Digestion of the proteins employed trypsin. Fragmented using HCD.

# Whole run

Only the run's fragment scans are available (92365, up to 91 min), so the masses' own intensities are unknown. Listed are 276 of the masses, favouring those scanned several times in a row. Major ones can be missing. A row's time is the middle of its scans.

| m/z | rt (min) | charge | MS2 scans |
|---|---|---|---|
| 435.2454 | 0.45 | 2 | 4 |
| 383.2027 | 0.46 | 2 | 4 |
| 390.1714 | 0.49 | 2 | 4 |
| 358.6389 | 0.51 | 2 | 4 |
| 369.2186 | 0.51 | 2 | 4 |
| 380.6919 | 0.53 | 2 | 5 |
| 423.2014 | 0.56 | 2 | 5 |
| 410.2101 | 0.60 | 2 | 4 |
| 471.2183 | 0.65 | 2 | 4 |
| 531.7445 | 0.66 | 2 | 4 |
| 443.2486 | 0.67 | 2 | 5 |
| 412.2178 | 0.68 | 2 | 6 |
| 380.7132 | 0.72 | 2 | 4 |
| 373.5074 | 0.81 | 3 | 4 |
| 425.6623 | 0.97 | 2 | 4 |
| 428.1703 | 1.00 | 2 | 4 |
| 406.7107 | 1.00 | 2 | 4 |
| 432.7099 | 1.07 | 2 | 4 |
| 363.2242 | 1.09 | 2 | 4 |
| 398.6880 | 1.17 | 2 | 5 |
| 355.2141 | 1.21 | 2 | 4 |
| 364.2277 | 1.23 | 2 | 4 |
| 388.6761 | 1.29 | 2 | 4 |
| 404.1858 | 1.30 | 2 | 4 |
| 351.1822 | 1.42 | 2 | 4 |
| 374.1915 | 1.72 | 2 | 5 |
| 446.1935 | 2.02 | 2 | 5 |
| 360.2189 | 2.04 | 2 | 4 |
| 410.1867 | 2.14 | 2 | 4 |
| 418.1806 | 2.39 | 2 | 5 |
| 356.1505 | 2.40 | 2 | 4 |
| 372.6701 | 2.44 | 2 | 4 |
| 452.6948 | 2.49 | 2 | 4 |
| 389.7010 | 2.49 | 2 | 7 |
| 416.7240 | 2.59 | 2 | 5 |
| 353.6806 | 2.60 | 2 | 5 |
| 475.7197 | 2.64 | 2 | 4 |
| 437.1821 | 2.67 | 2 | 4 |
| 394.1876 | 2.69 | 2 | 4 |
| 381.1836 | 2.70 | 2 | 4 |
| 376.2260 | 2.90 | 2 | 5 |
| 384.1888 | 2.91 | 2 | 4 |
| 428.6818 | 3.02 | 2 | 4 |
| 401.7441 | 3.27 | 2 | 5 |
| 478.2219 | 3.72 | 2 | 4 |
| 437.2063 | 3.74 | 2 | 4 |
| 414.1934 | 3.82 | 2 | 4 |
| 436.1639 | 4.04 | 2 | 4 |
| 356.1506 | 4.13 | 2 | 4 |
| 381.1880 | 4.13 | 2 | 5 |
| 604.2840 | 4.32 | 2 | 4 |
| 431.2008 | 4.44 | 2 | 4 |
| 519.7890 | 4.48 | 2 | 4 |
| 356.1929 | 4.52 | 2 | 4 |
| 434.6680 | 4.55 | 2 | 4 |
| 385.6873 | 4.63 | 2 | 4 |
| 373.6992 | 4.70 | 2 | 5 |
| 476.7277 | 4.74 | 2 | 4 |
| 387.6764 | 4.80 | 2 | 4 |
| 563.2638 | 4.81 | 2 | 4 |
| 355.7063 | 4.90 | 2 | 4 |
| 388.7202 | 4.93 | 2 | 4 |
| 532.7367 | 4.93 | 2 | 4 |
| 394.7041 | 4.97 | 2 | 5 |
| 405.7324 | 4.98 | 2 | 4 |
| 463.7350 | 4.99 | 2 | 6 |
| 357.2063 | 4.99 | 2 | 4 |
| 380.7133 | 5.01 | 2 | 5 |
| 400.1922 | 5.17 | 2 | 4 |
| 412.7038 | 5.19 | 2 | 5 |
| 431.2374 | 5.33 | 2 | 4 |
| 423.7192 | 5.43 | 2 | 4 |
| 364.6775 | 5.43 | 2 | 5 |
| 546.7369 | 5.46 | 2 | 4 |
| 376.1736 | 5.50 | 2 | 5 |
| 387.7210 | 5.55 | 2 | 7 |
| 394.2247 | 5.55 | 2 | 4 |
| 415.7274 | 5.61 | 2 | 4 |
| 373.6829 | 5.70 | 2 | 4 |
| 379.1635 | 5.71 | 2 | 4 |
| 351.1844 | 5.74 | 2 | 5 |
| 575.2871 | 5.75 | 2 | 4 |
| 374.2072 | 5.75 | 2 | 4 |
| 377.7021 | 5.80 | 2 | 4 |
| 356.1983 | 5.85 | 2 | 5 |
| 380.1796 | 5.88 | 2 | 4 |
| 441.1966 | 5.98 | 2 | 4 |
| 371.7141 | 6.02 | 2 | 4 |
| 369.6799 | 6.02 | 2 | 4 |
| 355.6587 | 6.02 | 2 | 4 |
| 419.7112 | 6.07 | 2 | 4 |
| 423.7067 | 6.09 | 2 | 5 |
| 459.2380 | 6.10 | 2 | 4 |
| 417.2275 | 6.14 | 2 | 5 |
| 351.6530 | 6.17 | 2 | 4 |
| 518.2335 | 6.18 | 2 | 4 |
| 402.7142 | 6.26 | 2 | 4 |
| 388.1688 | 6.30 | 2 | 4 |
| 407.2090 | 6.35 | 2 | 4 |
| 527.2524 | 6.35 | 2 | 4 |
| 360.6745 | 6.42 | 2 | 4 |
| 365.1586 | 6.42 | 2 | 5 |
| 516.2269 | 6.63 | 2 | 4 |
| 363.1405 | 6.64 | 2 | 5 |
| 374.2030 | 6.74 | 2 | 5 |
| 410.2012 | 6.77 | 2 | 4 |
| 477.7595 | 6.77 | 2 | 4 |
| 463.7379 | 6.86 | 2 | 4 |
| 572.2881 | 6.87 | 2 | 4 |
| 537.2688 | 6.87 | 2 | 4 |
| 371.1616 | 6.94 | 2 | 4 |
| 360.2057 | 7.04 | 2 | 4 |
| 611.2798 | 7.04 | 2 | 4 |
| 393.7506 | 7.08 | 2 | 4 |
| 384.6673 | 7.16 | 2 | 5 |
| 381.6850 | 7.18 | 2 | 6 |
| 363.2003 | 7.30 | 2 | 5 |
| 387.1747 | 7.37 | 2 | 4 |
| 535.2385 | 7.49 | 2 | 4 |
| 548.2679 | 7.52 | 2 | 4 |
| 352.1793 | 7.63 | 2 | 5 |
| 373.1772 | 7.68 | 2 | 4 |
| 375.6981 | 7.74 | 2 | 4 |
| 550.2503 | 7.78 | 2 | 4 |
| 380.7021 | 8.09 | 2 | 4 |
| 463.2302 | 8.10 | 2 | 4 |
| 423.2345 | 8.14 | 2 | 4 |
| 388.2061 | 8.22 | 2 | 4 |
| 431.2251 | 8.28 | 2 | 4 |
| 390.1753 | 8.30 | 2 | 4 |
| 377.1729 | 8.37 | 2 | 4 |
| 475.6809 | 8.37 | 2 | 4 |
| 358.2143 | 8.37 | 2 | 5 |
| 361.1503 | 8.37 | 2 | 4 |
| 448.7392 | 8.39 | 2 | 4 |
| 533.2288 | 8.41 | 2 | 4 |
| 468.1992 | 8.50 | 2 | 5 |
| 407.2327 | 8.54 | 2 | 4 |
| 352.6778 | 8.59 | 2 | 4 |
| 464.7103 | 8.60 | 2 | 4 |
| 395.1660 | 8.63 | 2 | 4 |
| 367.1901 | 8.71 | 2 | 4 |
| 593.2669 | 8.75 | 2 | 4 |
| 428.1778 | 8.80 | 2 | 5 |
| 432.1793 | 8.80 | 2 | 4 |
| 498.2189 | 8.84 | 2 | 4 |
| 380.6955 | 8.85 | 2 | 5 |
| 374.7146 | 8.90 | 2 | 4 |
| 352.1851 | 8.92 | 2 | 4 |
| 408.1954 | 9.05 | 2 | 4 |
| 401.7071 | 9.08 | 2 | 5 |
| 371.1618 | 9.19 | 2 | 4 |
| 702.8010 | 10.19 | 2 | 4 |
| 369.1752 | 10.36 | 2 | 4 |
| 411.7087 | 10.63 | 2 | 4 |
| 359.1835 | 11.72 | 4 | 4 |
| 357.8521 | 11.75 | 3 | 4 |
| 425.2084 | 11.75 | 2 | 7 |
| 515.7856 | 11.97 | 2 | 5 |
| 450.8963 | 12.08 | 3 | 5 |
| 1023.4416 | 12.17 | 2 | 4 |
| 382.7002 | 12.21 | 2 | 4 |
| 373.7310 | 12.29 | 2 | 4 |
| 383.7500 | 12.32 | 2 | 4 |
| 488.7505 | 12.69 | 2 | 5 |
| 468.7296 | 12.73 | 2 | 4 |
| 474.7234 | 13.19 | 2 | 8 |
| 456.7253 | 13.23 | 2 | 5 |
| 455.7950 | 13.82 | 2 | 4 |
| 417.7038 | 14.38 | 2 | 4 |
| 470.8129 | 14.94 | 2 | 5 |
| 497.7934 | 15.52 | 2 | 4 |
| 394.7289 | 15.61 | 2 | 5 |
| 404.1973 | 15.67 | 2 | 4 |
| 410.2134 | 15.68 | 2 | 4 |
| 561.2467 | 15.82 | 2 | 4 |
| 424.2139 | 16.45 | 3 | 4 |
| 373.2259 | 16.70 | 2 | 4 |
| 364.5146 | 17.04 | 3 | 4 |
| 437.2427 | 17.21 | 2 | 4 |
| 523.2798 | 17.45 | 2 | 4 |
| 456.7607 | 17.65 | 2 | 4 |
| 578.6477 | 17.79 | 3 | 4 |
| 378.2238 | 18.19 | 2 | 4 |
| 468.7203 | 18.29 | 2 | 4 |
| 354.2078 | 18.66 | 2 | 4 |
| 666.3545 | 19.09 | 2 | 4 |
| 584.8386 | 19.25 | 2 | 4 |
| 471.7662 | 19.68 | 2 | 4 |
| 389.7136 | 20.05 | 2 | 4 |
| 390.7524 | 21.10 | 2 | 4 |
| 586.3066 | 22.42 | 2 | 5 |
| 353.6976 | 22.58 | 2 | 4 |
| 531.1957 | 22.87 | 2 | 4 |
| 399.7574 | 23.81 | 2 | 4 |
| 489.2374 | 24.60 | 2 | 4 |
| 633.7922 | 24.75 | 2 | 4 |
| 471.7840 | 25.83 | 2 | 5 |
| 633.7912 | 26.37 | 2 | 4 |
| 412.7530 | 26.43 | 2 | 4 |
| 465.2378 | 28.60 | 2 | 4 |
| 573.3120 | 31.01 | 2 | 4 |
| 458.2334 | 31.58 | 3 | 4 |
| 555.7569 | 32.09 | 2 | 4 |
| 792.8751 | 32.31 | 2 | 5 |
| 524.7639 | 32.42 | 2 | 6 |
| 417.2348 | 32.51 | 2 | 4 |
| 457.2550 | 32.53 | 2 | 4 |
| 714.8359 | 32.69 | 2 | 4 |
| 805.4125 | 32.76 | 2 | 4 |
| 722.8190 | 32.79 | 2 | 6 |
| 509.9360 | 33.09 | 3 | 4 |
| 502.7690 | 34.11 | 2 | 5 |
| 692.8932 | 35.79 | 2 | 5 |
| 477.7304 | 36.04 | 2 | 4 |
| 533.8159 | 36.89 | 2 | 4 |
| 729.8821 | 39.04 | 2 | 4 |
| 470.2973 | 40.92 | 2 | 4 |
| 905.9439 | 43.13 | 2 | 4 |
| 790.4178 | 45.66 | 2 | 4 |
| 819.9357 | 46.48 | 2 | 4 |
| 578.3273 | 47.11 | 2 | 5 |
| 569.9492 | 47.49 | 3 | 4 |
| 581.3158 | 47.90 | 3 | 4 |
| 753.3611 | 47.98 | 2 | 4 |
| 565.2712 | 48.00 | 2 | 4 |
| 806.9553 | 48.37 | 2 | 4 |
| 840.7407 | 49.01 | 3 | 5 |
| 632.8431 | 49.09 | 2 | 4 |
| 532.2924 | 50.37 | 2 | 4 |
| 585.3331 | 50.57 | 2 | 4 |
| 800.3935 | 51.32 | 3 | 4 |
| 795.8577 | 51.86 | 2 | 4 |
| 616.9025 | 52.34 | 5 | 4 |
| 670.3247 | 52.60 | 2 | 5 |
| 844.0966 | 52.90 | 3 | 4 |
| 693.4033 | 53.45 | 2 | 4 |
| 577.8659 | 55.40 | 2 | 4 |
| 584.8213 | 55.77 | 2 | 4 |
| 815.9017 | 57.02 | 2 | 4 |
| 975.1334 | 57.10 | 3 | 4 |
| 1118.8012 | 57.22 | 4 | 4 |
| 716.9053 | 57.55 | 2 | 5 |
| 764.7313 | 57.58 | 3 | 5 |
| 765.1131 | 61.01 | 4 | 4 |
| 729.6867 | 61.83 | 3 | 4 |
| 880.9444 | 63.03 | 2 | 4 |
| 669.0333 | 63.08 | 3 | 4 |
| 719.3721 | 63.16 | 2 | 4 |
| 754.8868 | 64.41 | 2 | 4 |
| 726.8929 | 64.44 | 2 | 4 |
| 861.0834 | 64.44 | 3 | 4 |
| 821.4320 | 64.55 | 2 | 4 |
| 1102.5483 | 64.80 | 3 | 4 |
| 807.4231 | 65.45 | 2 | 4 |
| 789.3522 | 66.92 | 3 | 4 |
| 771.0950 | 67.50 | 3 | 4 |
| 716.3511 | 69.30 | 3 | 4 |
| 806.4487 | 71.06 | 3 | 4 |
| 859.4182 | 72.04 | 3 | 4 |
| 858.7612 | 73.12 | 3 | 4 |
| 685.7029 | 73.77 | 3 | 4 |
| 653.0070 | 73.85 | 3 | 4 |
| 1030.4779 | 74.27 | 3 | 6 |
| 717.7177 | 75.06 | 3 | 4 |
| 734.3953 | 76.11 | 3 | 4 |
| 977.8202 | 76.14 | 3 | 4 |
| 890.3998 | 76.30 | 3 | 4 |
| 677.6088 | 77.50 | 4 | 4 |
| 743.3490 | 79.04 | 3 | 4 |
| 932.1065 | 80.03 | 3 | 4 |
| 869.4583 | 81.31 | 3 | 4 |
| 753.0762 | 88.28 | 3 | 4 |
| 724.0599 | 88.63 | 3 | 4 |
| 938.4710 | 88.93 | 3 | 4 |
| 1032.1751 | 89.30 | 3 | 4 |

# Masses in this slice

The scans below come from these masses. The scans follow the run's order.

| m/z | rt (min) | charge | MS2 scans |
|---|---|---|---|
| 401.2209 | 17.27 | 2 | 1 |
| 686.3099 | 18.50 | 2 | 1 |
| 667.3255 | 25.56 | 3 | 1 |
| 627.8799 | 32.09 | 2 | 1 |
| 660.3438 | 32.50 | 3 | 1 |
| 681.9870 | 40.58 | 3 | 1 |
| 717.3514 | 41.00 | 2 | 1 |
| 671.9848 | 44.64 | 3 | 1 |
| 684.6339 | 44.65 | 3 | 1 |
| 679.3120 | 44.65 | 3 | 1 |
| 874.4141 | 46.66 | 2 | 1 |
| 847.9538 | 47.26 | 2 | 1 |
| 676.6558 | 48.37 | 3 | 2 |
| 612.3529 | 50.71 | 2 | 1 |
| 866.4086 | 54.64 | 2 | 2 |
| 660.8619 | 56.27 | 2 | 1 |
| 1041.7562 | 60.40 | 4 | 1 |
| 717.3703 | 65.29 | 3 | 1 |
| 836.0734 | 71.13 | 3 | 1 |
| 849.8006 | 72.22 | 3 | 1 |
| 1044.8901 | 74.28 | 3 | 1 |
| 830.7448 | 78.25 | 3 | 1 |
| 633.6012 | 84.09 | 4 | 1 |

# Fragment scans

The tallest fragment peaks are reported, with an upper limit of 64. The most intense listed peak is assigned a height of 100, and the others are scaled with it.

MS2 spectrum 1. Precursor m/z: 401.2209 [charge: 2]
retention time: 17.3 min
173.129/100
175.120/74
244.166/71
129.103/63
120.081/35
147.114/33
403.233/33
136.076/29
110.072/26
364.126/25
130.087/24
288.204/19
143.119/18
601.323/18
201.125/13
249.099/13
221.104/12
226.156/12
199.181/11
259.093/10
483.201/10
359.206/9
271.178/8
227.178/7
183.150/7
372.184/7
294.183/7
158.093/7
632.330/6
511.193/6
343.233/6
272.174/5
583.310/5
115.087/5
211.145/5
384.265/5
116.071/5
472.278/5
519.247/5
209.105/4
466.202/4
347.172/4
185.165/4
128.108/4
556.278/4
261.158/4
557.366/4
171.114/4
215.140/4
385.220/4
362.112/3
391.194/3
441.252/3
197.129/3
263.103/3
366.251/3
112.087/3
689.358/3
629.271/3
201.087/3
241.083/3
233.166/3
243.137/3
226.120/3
Matched peaks: 147.114 is y1 | 244.166 is y2 | 343.233 is y3 | 472.278 is y4 | 601.323 is y5 | 201.125 is b2 | 129.103 is y1-H2O | 130.087 is y1-NH3 | 226.156 is y2-H2O | 583.310 is y5-H2O | 173.129 is a2
Putative IDs:
* SLEEVPK (fairly confident, 90%)
* SIEEVPK (doubtful, 5%)

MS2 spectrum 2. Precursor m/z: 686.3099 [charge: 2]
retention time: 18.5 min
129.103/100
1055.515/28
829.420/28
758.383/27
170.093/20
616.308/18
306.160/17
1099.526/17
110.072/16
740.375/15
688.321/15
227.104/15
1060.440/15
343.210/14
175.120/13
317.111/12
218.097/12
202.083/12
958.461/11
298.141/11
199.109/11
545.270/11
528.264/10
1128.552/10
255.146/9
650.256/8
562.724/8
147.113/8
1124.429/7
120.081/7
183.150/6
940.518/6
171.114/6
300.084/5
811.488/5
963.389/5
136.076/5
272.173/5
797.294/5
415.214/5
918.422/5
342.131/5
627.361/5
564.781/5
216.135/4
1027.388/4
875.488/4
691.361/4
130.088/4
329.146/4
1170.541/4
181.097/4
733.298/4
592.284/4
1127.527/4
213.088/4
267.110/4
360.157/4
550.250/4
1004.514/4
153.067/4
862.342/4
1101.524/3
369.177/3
Matched peaks: 175.120 is y1 | 272.173 is y2 | 343.210 is y3 | 545.270 is y5 | 616.308 is y6 | 758.383 is y8 | 829.420 is y9 | 415.214 is y9²⁺ | 958.461 is y10 | 1055.515 is y11 | 528.264 is y11²⁺ | 1170.541 is y12 | 202.083 is b2 | 317.111 is b3 | 255.146 is y2-NH3 | 740.375 is y8-H2O | 300.084 is b3-NH3 | 298.141 is internal PEA | 342.131 is internal DPE | 369.177 is internal PEAA
Putative IDs:
* SNDPEAAAASDAPR (confident, 99%)

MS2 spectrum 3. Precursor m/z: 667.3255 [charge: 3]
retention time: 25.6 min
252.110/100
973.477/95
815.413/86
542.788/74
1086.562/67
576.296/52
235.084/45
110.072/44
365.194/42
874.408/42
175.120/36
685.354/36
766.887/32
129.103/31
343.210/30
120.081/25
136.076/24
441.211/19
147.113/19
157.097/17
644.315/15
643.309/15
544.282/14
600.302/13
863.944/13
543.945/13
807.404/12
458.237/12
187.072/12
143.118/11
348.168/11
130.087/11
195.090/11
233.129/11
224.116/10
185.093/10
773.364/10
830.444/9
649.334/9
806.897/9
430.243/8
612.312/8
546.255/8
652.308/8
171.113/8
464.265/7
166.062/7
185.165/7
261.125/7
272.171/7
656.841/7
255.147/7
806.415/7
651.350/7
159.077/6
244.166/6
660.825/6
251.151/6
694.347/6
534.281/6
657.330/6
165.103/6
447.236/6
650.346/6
Matched peaks: 175.120 is y1 | 430.243 is y4 | 542.788 is y9²⁺ | 600.302 is y10²⁺ | 656.841 is y11²⁺ | 685.354 is y12²⁺ | 766.887 is y13²⁺ | 815.413 is y14²⁺ | 863.944 is y15²⁺ | 576.296 is y15³⁺ | 187.072 is b2 | 806.415 is y14-H2O²⁺ | 806.897 is y14-NH3²⁺ | 159.077 is a2 | 546.255 is internal PYGID | 643.309 is internal PPYGID | 110.072 is Imm-H | 136.076 is Imm-Y | 807.404 is y14-NH3²⁺+i
Putative IDs:
* ADSPPYGIDYPTHRPTGR (confident, 99%)

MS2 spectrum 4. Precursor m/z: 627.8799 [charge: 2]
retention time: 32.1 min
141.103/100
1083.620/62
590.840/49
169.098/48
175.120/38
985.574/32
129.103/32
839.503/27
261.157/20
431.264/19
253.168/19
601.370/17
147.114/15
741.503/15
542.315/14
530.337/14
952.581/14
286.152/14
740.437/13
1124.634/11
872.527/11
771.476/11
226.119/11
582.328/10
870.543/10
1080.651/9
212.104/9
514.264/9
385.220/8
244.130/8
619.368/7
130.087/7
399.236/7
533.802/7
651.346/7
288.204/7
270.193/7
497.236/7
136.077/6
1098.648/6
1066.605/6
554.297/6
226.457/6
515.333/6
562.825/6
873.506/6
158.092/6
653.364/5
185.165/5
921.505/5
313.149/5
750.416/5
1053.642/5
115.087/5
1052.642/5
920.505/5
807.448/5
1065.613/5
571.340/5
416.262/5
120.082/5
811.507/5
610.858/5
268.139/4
Matched peaks: 175.120 is y1 | 416.262 is y3 | 515.333 is y4 | 741.503 is y6 | 870.543 is y7 | 985.574 is y8 | 571.340 is y9²⁺ | 270.193 is b2 | 385.220 is b3 | 514.264 is b4 | 740.437 is b6 | 839.503 is b7 | 952.581 is b8 | 1080.651 is b9 | 158.092 is y1-NH3 | 286.152 is y2-NH3 | 399.236 is y3-NH3 | 1124.634 is y9-NH3 | 562.825 is y9-NH3²⁺ | 253.168 is b2-NH3 | 497.236 is b4-NH3 | 811.507 is a7 | 619.368 is precursor-NH3²⁺
Putative IDs:
* IRDEILVIQR (confident, 99%)

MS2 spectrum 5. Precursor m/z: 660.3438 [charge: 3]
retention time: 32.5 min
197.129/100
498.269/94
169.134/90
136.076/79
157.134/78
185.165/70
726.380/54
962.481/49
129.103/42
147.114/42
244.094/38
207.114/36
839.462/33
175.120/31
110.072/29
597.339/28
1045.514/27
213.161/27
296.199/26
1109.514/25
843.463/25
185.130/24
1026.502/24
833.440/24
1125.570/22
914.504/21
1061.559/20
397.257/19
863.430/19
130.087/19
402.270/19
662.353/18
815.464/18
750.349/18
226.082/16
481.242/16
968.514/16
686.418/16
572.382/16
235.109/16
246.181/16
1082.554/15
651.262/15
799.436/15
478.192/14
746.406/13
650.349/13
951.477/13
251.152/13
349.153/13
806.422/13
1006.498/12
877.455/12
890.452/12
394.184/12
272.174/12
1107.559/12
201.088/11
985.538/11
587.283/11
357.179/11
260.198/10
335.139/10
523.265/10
Matched peaks: 147.114 is y1 | 246.181 is y2 | 402.270 is y4 | 572.382 is y6 | 686.418 is y7 | 815.464 is y8 | 185.130 is b2 | 806.422 is b8 | 877.455 is b9 | 1006.498 is b10 | 129.103 is y1-H2O | 130.087 is y1-NH3 | 157.134 is a2 | 110.072 is Imm-H
Putative IDs:
* AINAAHVEAESAENGIGVVK (confident, 99%)

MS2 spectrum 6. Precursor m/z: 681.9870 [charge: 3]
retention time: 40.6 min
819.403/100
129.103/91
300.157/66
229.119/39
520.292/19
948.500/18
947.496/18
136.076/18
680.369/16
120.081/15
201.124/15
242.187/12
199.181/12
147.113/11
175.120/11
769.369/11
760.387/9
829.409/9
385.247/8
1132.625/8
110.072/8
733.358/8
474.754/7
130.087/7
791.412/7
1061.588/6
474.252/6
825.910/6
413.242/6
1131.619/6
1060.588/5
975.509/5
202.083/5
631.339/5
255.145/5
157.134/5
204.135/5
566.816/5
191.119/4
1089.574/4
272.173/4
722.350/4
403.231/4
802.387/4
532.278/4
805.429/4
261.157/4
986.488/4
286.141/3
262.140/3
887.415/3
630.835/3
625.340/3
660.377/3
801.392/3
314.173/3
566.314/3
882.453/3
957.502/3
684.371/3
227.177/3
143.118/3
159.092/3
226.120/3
Matched peaks: none
Putative IDs: no confident match

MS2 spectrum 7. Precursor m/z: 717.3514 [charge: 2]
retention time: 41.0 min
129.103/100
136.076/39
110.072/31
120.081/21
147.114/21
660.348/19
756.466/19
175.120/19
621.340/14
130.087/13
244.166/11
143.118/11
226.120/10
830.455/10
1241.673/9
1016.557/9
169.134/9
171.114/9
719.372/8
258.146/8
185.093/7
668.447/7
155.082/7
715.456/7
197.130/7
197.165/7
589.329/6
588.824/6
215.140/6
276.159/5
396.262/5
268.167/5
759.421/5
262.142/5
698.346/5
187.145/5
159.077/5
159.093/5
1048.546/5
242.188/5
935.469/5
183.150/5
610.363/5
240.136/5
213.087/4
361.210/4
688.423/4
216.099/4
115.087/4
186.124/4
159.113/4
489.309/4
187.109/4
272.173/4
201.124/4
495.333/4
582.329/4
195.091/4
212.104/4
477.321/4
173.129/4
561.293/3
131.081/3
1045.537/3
Matched peaks: 147.114 is y1 | 276.159 is y2 | 561.293 is y5 | 698.346 is y6 | 1045.537 is y9 | 159.077 is b2 | 129.103 is y1-H2O | 130.087 is y1-NH3 | 258.146 is y2-H2O | 131.081 is a2 | 110.072 is Imm-H | 120.081 is Imm-F
Putative IDs:
* SATESFIHGLDEK (leaning, 70%)

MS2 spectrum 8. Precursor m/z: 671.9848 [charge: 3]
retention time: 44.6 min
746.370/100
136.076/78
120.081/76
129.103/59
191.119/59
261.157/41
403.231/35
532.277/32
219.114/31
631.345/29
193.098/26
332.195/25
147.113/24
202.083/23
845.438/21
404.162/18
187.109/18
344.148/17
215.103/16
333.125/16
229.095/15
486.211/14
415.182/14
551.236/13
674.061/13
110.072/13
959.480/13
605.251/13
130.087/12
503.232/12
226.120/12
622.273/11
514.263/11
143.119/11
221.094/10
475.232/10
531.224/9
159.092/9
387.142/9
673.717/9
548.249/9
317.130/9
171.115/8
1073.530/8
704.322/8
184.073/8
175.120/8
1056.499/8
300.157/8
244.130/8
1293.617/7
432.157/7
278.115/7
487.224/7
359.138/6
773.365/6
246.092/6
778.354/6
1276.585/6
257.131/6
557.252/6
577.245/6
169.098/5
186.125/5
Matched peaks: 147.113 is y1 | 261.157 is y2 | 332.195 is y3 | 403.231 is y4 | 532.277 is y5 | 631.345 is y6 | 746.370 is y7 | 845.438 is y8 | 959.480 is y9 | 1073.530 is y10 | 1293.617 is y12 | 219.114 is b2 | 551.236 is b5 | 622.273 is b6 | 778.354 is b8 | 129.103 is y1-H2O | 130.087 is y1-NH3 | 244.130 is y2-NH3 | 514.263 is y5-H2O | 1056.499 is y10-NH3 | 1276.585 is y12-NH3 | 191.119 is a2 | 143.119 is internal AV-CO | 171.115 is internal AV | 184.073 is internal SN-H2O | 187.109 is internal VD-CO | 193.098 is internal GY-CO | 202.083 is internal SN | 215.103 is internal VD | 221.094 is internal GY | 229.095 is internal NN | 246.092 is internal NM | 278.115 is internal YN | 300.157 is internal VEA | 317.130 is internal NMA | 333.125 is internal SNM | 344.148 is internal DVE | 404.162 is internal SNMA | 415.182 is internal DVEA | 120.081 is Imm-F | 136.076 is Imm-Y
Putative IDs:
* AFSNMAVGYNNVDVEAANK (confident, 99%)

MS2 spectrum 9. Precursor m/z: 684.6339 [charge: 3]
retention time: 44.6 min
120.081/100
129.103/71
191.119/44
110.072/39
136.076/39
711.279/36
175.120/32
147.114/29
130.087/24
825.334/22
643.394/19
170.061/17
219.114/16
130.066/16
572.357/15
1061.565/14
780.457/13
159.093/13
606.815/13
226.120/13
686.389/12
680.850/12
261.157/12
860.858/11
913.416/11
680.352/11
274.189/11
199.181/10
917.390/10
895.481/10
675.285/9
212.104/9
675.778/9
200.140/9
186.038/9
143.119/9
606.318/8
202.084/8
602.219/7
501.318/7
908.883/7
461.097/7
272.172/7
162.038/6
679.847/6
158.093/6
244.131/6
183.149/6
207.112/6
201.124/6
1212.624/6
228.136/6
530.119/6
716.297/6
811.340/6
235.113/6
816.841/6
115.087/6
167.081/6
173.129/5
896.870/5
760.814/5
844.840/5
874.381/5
Matched peaks: 147.114 is y1 | 261.157 is y2 | 917.390 is y17²⁺ | 219.114 is b2 | 129.103 is y1-H2O | 130.087 is y1-NH3 | 244.131 is y2-NH3 | 908.883 is y17-NH3²⁺ | 191.119 is a2 | 228.136 is internal AVG | 120.081 is Imm-F | 136.076 is Imm-Y
Putative IDs:
* AFSNMAVGYNNVDVEAANK, carrying a potassium ion in place of a proton (+37.956 Da) at an undetermined site (doubtful, 30%)

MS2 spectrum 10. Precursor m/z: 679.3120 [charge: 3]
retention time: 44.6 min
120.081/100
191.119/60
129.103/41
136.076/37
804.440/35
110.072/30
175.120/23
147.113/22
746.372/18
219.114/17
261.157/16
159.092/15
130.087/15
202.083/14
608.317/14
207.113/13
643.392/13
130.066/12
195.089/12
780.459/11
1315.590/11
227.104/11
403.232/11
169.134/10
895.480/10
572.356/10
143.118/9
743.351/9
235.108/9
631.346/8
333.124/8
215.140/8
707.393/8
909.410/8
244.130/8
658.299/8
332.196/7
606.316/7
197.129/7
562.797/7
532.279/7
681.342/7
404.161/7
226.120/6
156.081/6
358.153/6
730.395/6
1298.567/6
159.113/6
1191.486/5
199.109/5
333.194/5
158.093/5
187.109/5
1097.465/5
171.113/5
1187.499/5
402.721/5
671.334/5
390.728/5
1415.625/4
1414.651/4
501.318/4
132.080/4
Matched peaks: none
Putative IDs: unassigned

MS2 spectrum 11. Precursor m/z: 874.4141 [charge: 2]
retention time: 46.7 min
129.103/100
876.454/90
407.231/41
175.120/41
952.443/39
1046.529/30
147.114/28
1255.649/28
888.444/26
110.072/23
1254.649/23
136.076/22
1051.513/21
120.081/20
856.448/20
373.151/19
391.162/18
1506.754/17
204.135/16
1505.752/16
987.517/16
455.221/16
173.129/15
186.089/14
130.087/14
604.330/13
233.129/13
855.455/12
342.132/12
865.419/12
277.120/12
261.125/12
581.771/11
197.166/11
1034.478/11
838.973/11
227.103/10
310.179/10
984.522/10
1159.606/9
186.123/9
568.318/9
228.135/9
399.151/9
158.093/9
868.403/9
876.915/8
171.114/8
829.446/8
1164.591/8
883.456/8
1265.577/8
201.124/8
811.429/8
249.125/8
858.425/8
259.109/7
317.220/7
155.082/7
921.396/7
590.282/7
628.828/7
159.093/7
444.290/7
Matched peaks: 175.120 is y1 | 865.419 is y7 | 952.443 is y8 | 1051.513 is y9 | 1164.591 is y10 | 186.089 is b2 | 888.444 is y8-CH4SO | 987.517 is y9-CH4SO | 1034.478 is y9-NH3 | 158.093 is a2
Putative IDs:
* NAGPEDLVSTEAM[Oxidation]LER (fairly confident, 90%)
Looks chimeric with: KISATSIYFESLPYK, 2+, precursor 873.97. Ions: 147.114 is y1 | 310.179 is y2 | 407.231 is y3 | 883.456 is y7 | 1046.529 is y8 | 1159.606 is y9 | 1505.752 is y13

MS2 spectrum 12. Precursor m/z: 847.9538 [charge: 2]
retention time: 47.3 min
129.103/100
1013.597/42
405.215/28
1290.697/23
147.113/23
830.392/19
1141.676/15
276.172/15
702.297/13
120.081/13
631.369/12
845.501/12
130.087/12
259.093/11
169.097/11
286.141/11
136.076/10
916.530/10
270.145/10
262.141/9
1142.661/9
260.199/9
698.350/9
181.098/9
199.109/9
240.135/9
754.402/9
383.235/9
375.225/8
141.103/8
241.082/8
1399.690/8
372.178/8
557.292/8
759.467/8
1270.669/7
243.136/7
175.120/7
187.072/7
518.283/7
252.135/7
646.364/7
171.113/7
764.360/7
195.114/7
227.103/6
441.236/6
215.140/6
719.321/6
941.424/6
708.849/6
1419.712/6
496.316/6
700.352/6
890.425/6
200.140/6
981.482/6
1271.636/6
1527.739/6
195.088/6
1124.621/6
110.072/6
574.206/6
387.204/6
Matched peaks: 147.113 is y1 | 262.141 is y2 | 375.225 is y3 | 1290.697 is y11 | 276.172 is b2 | 405.215 is b3 | 129.103 is y1-H2O | 130.087 is y1-NH3 | 387.204 is b3-H2O | 120.081 is Imm-F
Putative IDs:
* FKEPENTTLFILDK (fairly confident, 90%)

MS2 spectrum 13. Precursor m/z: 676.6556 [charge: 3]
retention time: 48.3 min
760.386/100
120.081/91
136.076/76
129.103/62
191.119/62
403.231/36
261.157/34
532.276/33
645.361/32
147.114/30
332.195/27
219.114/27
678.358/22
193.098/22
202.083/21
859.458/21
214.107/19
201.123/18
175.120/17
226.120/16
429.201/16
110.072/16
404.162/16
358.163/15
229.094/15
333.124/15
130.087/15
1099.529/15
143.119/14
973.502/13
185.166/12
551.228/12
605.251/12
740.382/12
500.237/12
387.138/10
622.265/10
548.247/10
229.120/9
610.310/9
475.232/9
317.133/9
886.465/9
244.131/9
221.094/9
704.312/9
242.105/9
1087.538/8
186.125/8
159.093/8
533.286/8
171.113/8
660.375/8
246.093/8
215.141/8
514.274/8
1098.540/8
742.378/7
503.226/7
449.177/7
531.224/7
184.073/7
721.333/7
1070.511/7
Matched peaks: none
Putative IDs: unassigned

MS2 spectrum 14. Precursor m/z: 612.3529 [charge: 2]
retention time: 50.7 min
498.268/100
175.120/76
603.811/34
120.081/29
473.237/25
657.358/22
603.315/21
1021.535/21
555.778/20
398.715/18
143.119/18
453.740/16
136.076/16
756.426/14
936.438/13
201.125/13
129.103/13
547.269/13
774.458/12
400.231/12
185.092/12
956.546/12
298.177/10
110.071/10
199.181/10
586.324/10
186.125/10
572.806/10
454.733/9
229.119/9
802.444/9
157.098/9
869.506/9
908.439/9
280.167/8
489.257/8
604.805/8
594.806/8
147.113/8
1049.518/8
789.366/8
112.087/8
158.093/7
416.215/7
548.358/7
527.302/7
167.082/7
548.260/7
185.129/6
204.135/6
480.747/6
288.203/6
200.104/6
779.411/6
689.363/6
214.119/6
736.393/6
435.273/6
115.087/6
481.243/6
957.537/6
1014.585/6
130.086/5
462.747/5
Matched peaks: 147.113 is y1 | 204.135 is y2 | 416.215 is y4 | 473.237 is y5 | 586.324 is y6 | 657.358 is y7 | 756.426 is y8 | 869.506 is y9 | 956.546 is y10 | 527.302 is y11²⁺ | 129.103 is y1-H2O | 130.086 is y1-NH3 | 186.125 is y2-H2O | 143.119 is a2
Putative IDs:
* GIPSLVAIGPDGK (confident, 99%)

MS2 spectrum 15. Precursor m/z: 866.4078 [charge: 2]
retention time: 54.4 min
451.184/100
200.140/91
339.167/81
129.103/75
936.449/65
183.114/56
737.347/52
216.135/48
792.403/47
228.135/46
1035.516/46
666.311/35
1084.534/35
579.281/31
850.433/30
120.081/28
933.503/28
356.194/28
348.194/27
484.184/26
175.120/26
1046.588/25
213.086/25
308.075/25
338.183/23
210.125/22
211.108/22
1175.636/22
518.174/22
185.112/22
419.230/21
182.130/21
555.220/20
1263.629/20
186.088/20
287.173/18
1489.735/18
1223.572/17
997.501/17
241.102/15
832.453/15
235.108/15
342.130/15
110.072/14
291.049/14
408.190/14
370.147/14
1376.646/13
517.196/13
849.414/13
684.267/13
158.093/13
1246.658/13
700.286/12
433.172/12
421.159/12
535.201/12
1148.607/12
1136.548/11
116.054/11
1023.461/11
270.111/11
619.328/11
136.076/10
Against scan 11, this peptide measures about 16.01 Da lighter. Shared peaks include scan 11's b2 and y1. Moved by the same mass: that scan's y7 to 849.414, y8 to 936.449, y9 to 1035.516.
Matched peaks: 175.120 is y1 | 619.328 is y5 | 849.414 is y7 | 936.449 is y8 | 1035.516 is y9 | 1148.607 is y10 | 1263.629 is y11 | 1489.735 is y13 | 186.088 is b2 | 158.093 is a2
Putative IDs:
* NAGPEDLVSTEAMLER (fairly confident, 90%)

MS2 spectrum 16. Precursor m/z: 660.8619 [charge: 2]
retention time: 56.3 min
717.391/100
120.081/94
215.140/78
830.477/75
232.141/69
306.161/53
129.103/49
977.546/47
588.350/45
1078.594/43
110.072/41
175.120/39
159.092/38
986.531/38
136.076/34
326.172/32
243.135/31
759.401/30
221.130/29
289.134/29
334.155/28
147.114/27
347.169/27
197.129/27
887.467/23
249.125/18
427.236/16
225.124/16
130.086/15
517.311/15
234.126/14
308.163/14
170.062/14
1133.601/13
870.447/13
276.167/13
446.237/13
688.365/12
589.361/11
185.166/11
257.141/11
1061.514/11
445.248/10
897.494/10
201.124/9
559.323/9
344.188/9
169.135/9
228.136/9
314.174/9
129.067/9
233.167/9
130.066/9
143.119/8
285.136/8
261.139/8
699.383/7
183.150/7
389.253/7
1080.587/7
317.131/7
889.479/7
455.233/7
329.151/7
Matched peaks: 175.120 is y1 | 276.167 is y2 | 389.253 is y3 | 517.311 is y4 | 588.350 is y5 | 717.391 is y6 | 830.477 is y7 | 977.546 is y8 | 1078.594 is y9 | 243.135 is b2 | 699.383 is y6-H2O | 225.124 is b2-H2O | 326.172 is b3-H2O | 215.140 is a2 | 221.130 is internal TF-CO | 249.125 is internal TF | 314.174 is internal LEA | 120.081 is Imm-F
Putative IDs:
* ELTFLEAQITR (confident, 99%)

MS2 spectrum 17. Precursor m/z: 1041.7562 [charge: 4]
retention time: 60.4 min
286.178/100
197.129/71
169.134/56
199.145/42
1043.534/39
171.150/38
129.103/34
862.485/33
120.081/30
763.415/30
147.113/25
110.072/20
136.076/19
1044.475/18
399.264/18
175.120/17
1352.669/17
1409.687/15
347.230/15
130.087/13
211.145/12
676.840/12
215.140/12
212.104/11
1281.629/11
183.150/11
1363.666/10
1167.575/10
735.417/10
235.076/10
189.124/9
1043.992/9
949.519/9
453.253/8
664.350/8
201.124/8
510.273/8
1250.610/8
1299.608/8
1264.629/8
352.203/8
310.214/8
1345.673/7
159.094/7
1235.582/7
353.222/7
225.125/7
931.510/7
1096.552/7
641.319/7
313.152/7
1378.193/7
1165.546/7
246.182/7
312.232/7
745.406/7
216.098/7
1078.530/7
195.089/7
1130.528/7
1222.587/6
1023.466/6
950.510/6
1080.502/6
Matched peaks: none
Putative IDs: unknown

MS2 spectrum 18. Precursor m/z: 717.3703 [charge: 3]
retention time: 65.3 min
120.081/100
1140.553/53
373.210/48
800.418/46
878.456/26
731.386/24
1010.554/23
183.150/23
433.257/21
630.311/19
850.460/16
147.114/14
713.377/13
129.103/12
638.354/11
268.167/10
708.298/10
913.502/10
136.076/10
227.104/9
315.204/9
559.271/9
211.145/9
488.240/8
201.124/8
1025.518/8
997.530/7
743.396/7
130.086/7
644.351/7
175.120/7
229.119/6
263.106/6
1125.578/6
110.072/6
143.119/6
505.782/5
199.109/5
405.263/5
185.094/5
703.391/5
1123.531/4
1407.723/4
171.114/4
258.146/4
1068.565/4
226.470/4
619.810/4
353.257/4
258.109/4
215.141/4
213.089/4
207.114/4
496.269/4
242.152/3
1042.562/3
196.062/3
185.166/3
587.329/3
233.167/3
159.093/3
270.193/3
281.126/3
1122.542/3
Matched peaks: 147.114 is y1 | 373.210 is y3 | 488.240 is y4 | 559.271 is y5 | 630.311 is y6 | 743.396 is y7 | 800.418 is y8 | 913.502 is y9 | 1010.554 is y10 | 505.782 is y10²⁺ | 1125.578 is y11 | 270.193 is b2 | 433.257 is b3 | 587.329 is b5 | 644.351 is b6 | 731.386 is b7 | 878.456 is b8 | 1025.518 is b9 | 1140.553 is b10 | 129.103 is y1-H2O | 130.086 is y1-NH3 | 258.146 is y2-H2O | 713.377 is b7-H2O | 1122.542 is b10-H2O | 1123.531 is b10-NH3 | 405.263 is a3 | 703.391 is a7 | 850.460 is a8 | 997.530 is a9 | 143.119 is internal LG-CO | 171.114 is internal LG | 183.150 is internal PL-CO | 185.094 is internal DP-CO | 199.109 is internal PE-CO | 211.145 is internal PL | 213.089 is internal DP | 227.104 is internal PE | 242.152 is internal GLA | 258.109 is internal AAD | 263.106 is internal FD | 268.167 is internal PLG | 120.081 is Imm-F | 136.076 is Imm-Y
Putative IDs:
* RLYPGGSFFDPLGLAADPEK (confident, 99%)

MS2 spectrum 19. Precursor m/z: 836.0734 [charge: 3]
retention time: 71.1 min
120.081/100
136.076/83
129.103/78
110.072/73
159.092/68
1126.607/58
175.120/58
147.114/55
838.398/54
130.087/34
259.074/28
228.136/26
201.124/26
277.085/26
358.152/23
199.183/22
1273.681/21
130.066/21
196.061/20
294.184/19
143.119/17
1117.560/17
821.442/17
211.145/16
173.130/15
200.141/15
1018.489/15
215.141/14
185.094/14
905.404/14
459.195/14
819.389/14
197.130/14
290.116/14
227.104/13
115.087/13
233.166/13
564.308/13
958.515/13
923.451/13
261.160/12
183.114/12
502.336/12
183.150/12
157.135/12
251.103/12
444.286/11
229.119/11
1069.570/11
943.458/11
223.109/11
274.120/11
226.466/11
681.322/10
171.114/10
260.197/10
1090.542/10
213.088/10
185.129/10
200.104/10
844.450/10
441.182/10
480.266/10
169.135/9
Matched peaks: 175.120 is y1 | 502.336 is y4 | 958.515 is y8 | 1126.607 is y10 | 1273.681 is y11 | 277.085 is b2 | 213.088 is b2-CH4SO | 259.074 is b2-H2O | 459.195 is b4-H2O | 110.072 is Imm-H | 120.081 is Imm-F | 159.092 is Imm-W
Putative IDs:
* EM[Oxidation]ISWVEENVFPAHGFDITLR (fairly confident, 90%)

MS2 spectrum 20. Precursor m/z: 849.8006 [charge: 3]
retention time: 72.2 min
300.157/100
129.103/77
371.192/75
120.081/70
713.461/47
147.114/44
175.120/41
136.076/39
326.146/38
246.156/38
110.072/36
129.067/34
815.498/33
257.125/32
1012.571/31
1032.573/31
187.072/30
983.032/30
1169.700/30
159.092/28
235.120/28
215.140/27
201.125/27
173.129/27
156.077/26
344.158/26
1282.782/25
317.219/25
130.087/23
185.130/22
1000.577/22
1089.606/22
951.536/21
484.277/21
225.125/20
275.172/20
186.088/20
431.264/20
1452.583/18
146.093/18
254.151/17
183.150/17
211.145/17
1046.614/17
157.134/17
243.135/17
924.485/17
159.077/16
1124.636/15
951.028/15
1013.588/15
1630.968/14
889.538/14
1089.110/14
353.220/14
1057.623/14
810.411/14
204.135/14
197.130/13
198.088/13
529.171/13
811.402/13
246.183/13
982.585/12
Matched peaks: 147.114 is y1 | 204.135 is y2 | 275.172 is y3 | 431.264 is y5 | 1012.571 is y10 | 983.032 is y18²⁺ | 1032.573 is y19²⁺ | 1089.110 is y20²⁺ | 1124.636 is y21²⁺ | 187.072 is b2 | 300.157 is b3 | 371.192 is b4 | 484.277 is b5 | 129.103 is y1-H2O | 130.087 is y1-NH3 | 951.028 is y18-CH4SO²⁺ | 159.077 is a2 | 110.072 is Imm-H | 951.536 is y18-CH4SO²⁺+i | 1089.606 is y20²⁺+i
Putative IDs:
* DALAIVAEVM[Oxidation]HQIKPEEIIGVAGK (fairly confident, 90%)

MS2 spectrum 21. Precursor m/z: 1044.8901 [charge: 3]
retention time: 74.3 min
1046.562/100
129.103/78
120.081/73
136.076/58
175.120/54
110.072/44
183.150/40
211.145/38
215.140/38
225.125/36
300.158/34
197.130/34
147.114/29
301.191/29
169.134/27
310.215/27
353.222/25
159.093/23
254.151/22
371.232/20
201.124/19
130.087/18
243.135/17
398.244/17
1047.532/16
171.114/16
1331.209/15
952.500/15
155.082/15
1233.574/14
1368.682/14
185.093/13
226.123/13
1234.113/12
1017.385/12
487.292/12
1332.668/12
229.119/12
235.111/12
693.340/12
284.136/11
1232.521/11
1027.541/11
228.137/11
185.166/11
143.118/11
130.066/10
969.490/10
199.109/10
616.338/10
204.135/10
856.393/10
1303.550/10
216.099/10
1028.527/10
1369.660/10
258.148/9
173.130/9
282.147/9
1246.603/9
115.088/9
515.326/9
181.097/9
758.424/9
Matched peaks: 147.114 is y1 | 487.292 is y5 | 616.338 is y6 | 952.500 is y17²⁺ | 1331.209 is y24²⁺ | 171.114 is b2 | 371.232 is b4 | 129.103 is y1-H2O | 130.087 is y1-NH3 | 300.158 is y6-NH3²⁺ | 353.222 is b4-H2O | 143.118 is a2 | 258.148 is internal GVT | 310.215 is internal PVL | 110.072 is Imm-H | 120.081 is Imm-F | 136.076 is Imm-Y
Putative IDs:
* LGVTTPVLYAVDPVTHTLTFEYVEGPSVK (fairly confident, 90%)

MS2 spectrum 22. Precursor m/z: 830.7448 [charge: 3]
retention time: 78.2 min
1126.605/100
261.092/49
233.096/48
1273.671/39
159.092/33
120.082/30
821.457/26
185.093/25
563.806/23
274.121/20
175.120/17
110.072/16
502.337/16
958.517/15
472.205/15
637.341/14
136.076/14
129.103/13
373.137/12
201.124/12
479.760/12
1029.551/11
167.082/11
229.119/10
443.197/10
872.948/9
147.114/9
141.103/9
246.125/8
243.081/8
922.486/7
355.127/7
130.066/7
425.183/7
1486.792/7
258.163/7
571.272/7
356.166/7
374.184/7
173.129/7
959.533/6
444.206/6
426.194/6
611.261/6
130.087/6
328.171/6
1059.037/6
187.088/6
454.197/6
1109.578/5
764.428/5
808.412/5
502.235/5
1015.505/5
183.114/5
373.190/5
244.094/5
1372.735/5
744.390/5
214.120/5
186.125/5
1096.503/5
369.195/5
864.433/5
Against scan 19, this peptide measures about 15.99 Da lighter. Recurring here: that scan's y1, y4, y8, y10 and y11. Moved by the same mass: scan 19's b2 to 261.092.
Matched peaks: 175.120 is y1 | 502.337 is y4 | 764.428 is y6 | 821.457 is y7 | 958.517 is y8 | 479.760 is y8²⁺ | 1029.551 is y9 | 1126.605 is y10 | 563.806 is y10²⁺ | 1273.671 is y11 | 637.341 is y11²⁺ | 1372.735 is y12 | 1486.792 is y13 | 808.412 is y14²⁺ | 872.948 is y15²⁺ | 922.486 is y16²⁺ | 1015.505 is y17²⁺ | 1059.037 is y18²⁺ | 261.092 is b2 | 186.125 is y3-H2O²⁺ | 1109.578 is y10-NH3 | 864.433 is y15-NH3²⁺ | 243.081 is b2-H2O | 356.166 is b3-H2O | 443.197 is b4-H2O | 233.096 is a2 | 173.129 is internal IS-CO | 183.114 is internal IS-H2O | 201.124 is internal IS | 214.120 is internal NV | 229.119 is internal VE | 244.094 is internal EN | 246.125 is internal SW-CO | 274.121 is internal SW | 355.127 is internal EEN-H2O | 373.137 is internal EEN | 373.190 is internal SWV | 472.205 is internal VEEN | 502.235 is internal SWVE | 110.072 is Imm-H | 120.082 is Imm-F | 159.092 is Imm-W
Putative IDs:
* EMISWVEENVFPAHGFDITLR (confident, 99%)

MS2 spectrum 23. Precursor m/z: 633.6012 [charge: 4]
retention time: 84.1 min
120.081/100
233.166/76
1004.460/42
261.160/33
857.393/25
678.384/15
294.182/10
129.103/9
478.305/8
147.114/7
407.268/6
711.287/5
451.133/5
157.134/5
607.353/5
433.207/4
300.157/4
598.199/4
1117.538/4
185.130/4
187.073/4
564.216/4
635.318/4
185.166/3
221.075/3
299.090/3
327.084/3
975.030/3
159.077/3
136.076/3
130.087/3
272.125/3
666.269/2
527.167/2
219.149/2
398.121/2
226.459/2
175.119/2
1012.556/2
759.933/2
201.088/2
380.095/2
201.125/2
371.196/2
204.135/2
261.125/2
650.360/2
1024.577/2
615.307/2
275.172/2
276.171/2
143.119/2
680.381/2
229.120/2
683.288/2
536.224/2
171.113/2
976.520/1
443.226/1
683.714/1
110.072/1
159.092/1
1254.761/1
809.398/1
Against scan 20, the neutral mass is about 16.00 Da lighter. The peaks in common include scan 20's b2, b3, b4, y1, y2, y3 and y10. Shifted by that mass, divided by the ion's charge: that scan's y18²⁺ to 975.030, y19²⁺ to 1024.577.
Matched peaks: 147.114 is y1 | 204.135 is y2 | 275.172 is y3 | 1012.556 is y10 | 759.933 is y14²⁺ | 975.030 is y18²⁺ | 650.360 is y18³⁺ | 1024.577 is y19²⁺ | 187.073 is b2 | 300.157 is b3 | 371.196 is b4 | 129.103 is y1-H2O | 130.087 is y1-NH3 | 159.077 is a2 | 110.072 is Imm-H
Putative IDs:
* DALAIVAEVMHQIKPEEIIGVAGK (fairly confident, 90%)

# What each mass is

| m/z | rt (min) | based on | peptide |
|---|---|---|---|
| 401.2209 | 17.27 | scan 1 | SLEEVPK |
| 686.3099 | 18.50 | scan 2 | SNDPEAAAASDAPR |
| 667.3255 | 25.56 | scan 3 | ADSPPYGIDYPTHRPTGR |
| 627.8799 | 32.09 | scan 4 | IRDEILVIQR |
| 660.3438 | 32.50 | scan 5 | AINAAHVEAESAENGIGVVK |
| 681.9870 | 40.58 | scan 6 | unlabelled |
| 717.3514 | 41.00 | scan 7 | SATESFIHGLDEK (uncertain) |
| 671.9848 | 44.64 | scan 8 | AFSNMAVGYNNVDVEAANK |
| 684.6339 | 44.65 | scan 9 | AFSNMAVGYNNVDVEAANK, carrying a potassium ion in place of a proton (+37.956 Da) at an undetermined site (only a guess) |
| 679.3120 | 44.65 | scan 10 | unlabelled |
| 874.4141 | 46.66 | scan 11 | NAGPEDLVSTEAM[Oxidation]LER |
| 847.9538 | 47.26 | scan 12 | FKEPENTTLFILDK |
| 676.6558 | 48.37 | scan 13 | unlabelled |
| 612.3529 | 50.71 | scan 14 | GIPSLVAIGPDGK |
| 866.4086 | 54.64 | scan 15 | NAGPEDLVSTEAMLER |
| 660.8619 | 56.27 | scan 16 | ELTFLEAQITR |
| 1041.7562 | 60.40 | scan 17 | unlabelled |
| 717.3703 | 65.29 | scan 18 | RLYPGGSFFDPLGLAADPEK |
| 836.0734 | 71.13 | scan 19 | EM[Oxidation]ISWVEENVFPAHGFDITLR |
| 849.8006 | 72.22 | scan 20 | DALAIVAEVM[Oxidation]HQIKPEEIIGVAGK |
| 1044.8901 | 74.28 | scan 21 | LGVTTPVLYAVDPVTHTLTFEYVEGPSVK |
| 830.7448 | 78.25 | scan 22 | EMISWVEENVFPAHGFDITLR |
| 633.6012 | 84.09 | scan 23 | DALAIVAEVMHQIKPEEIIGVAGK |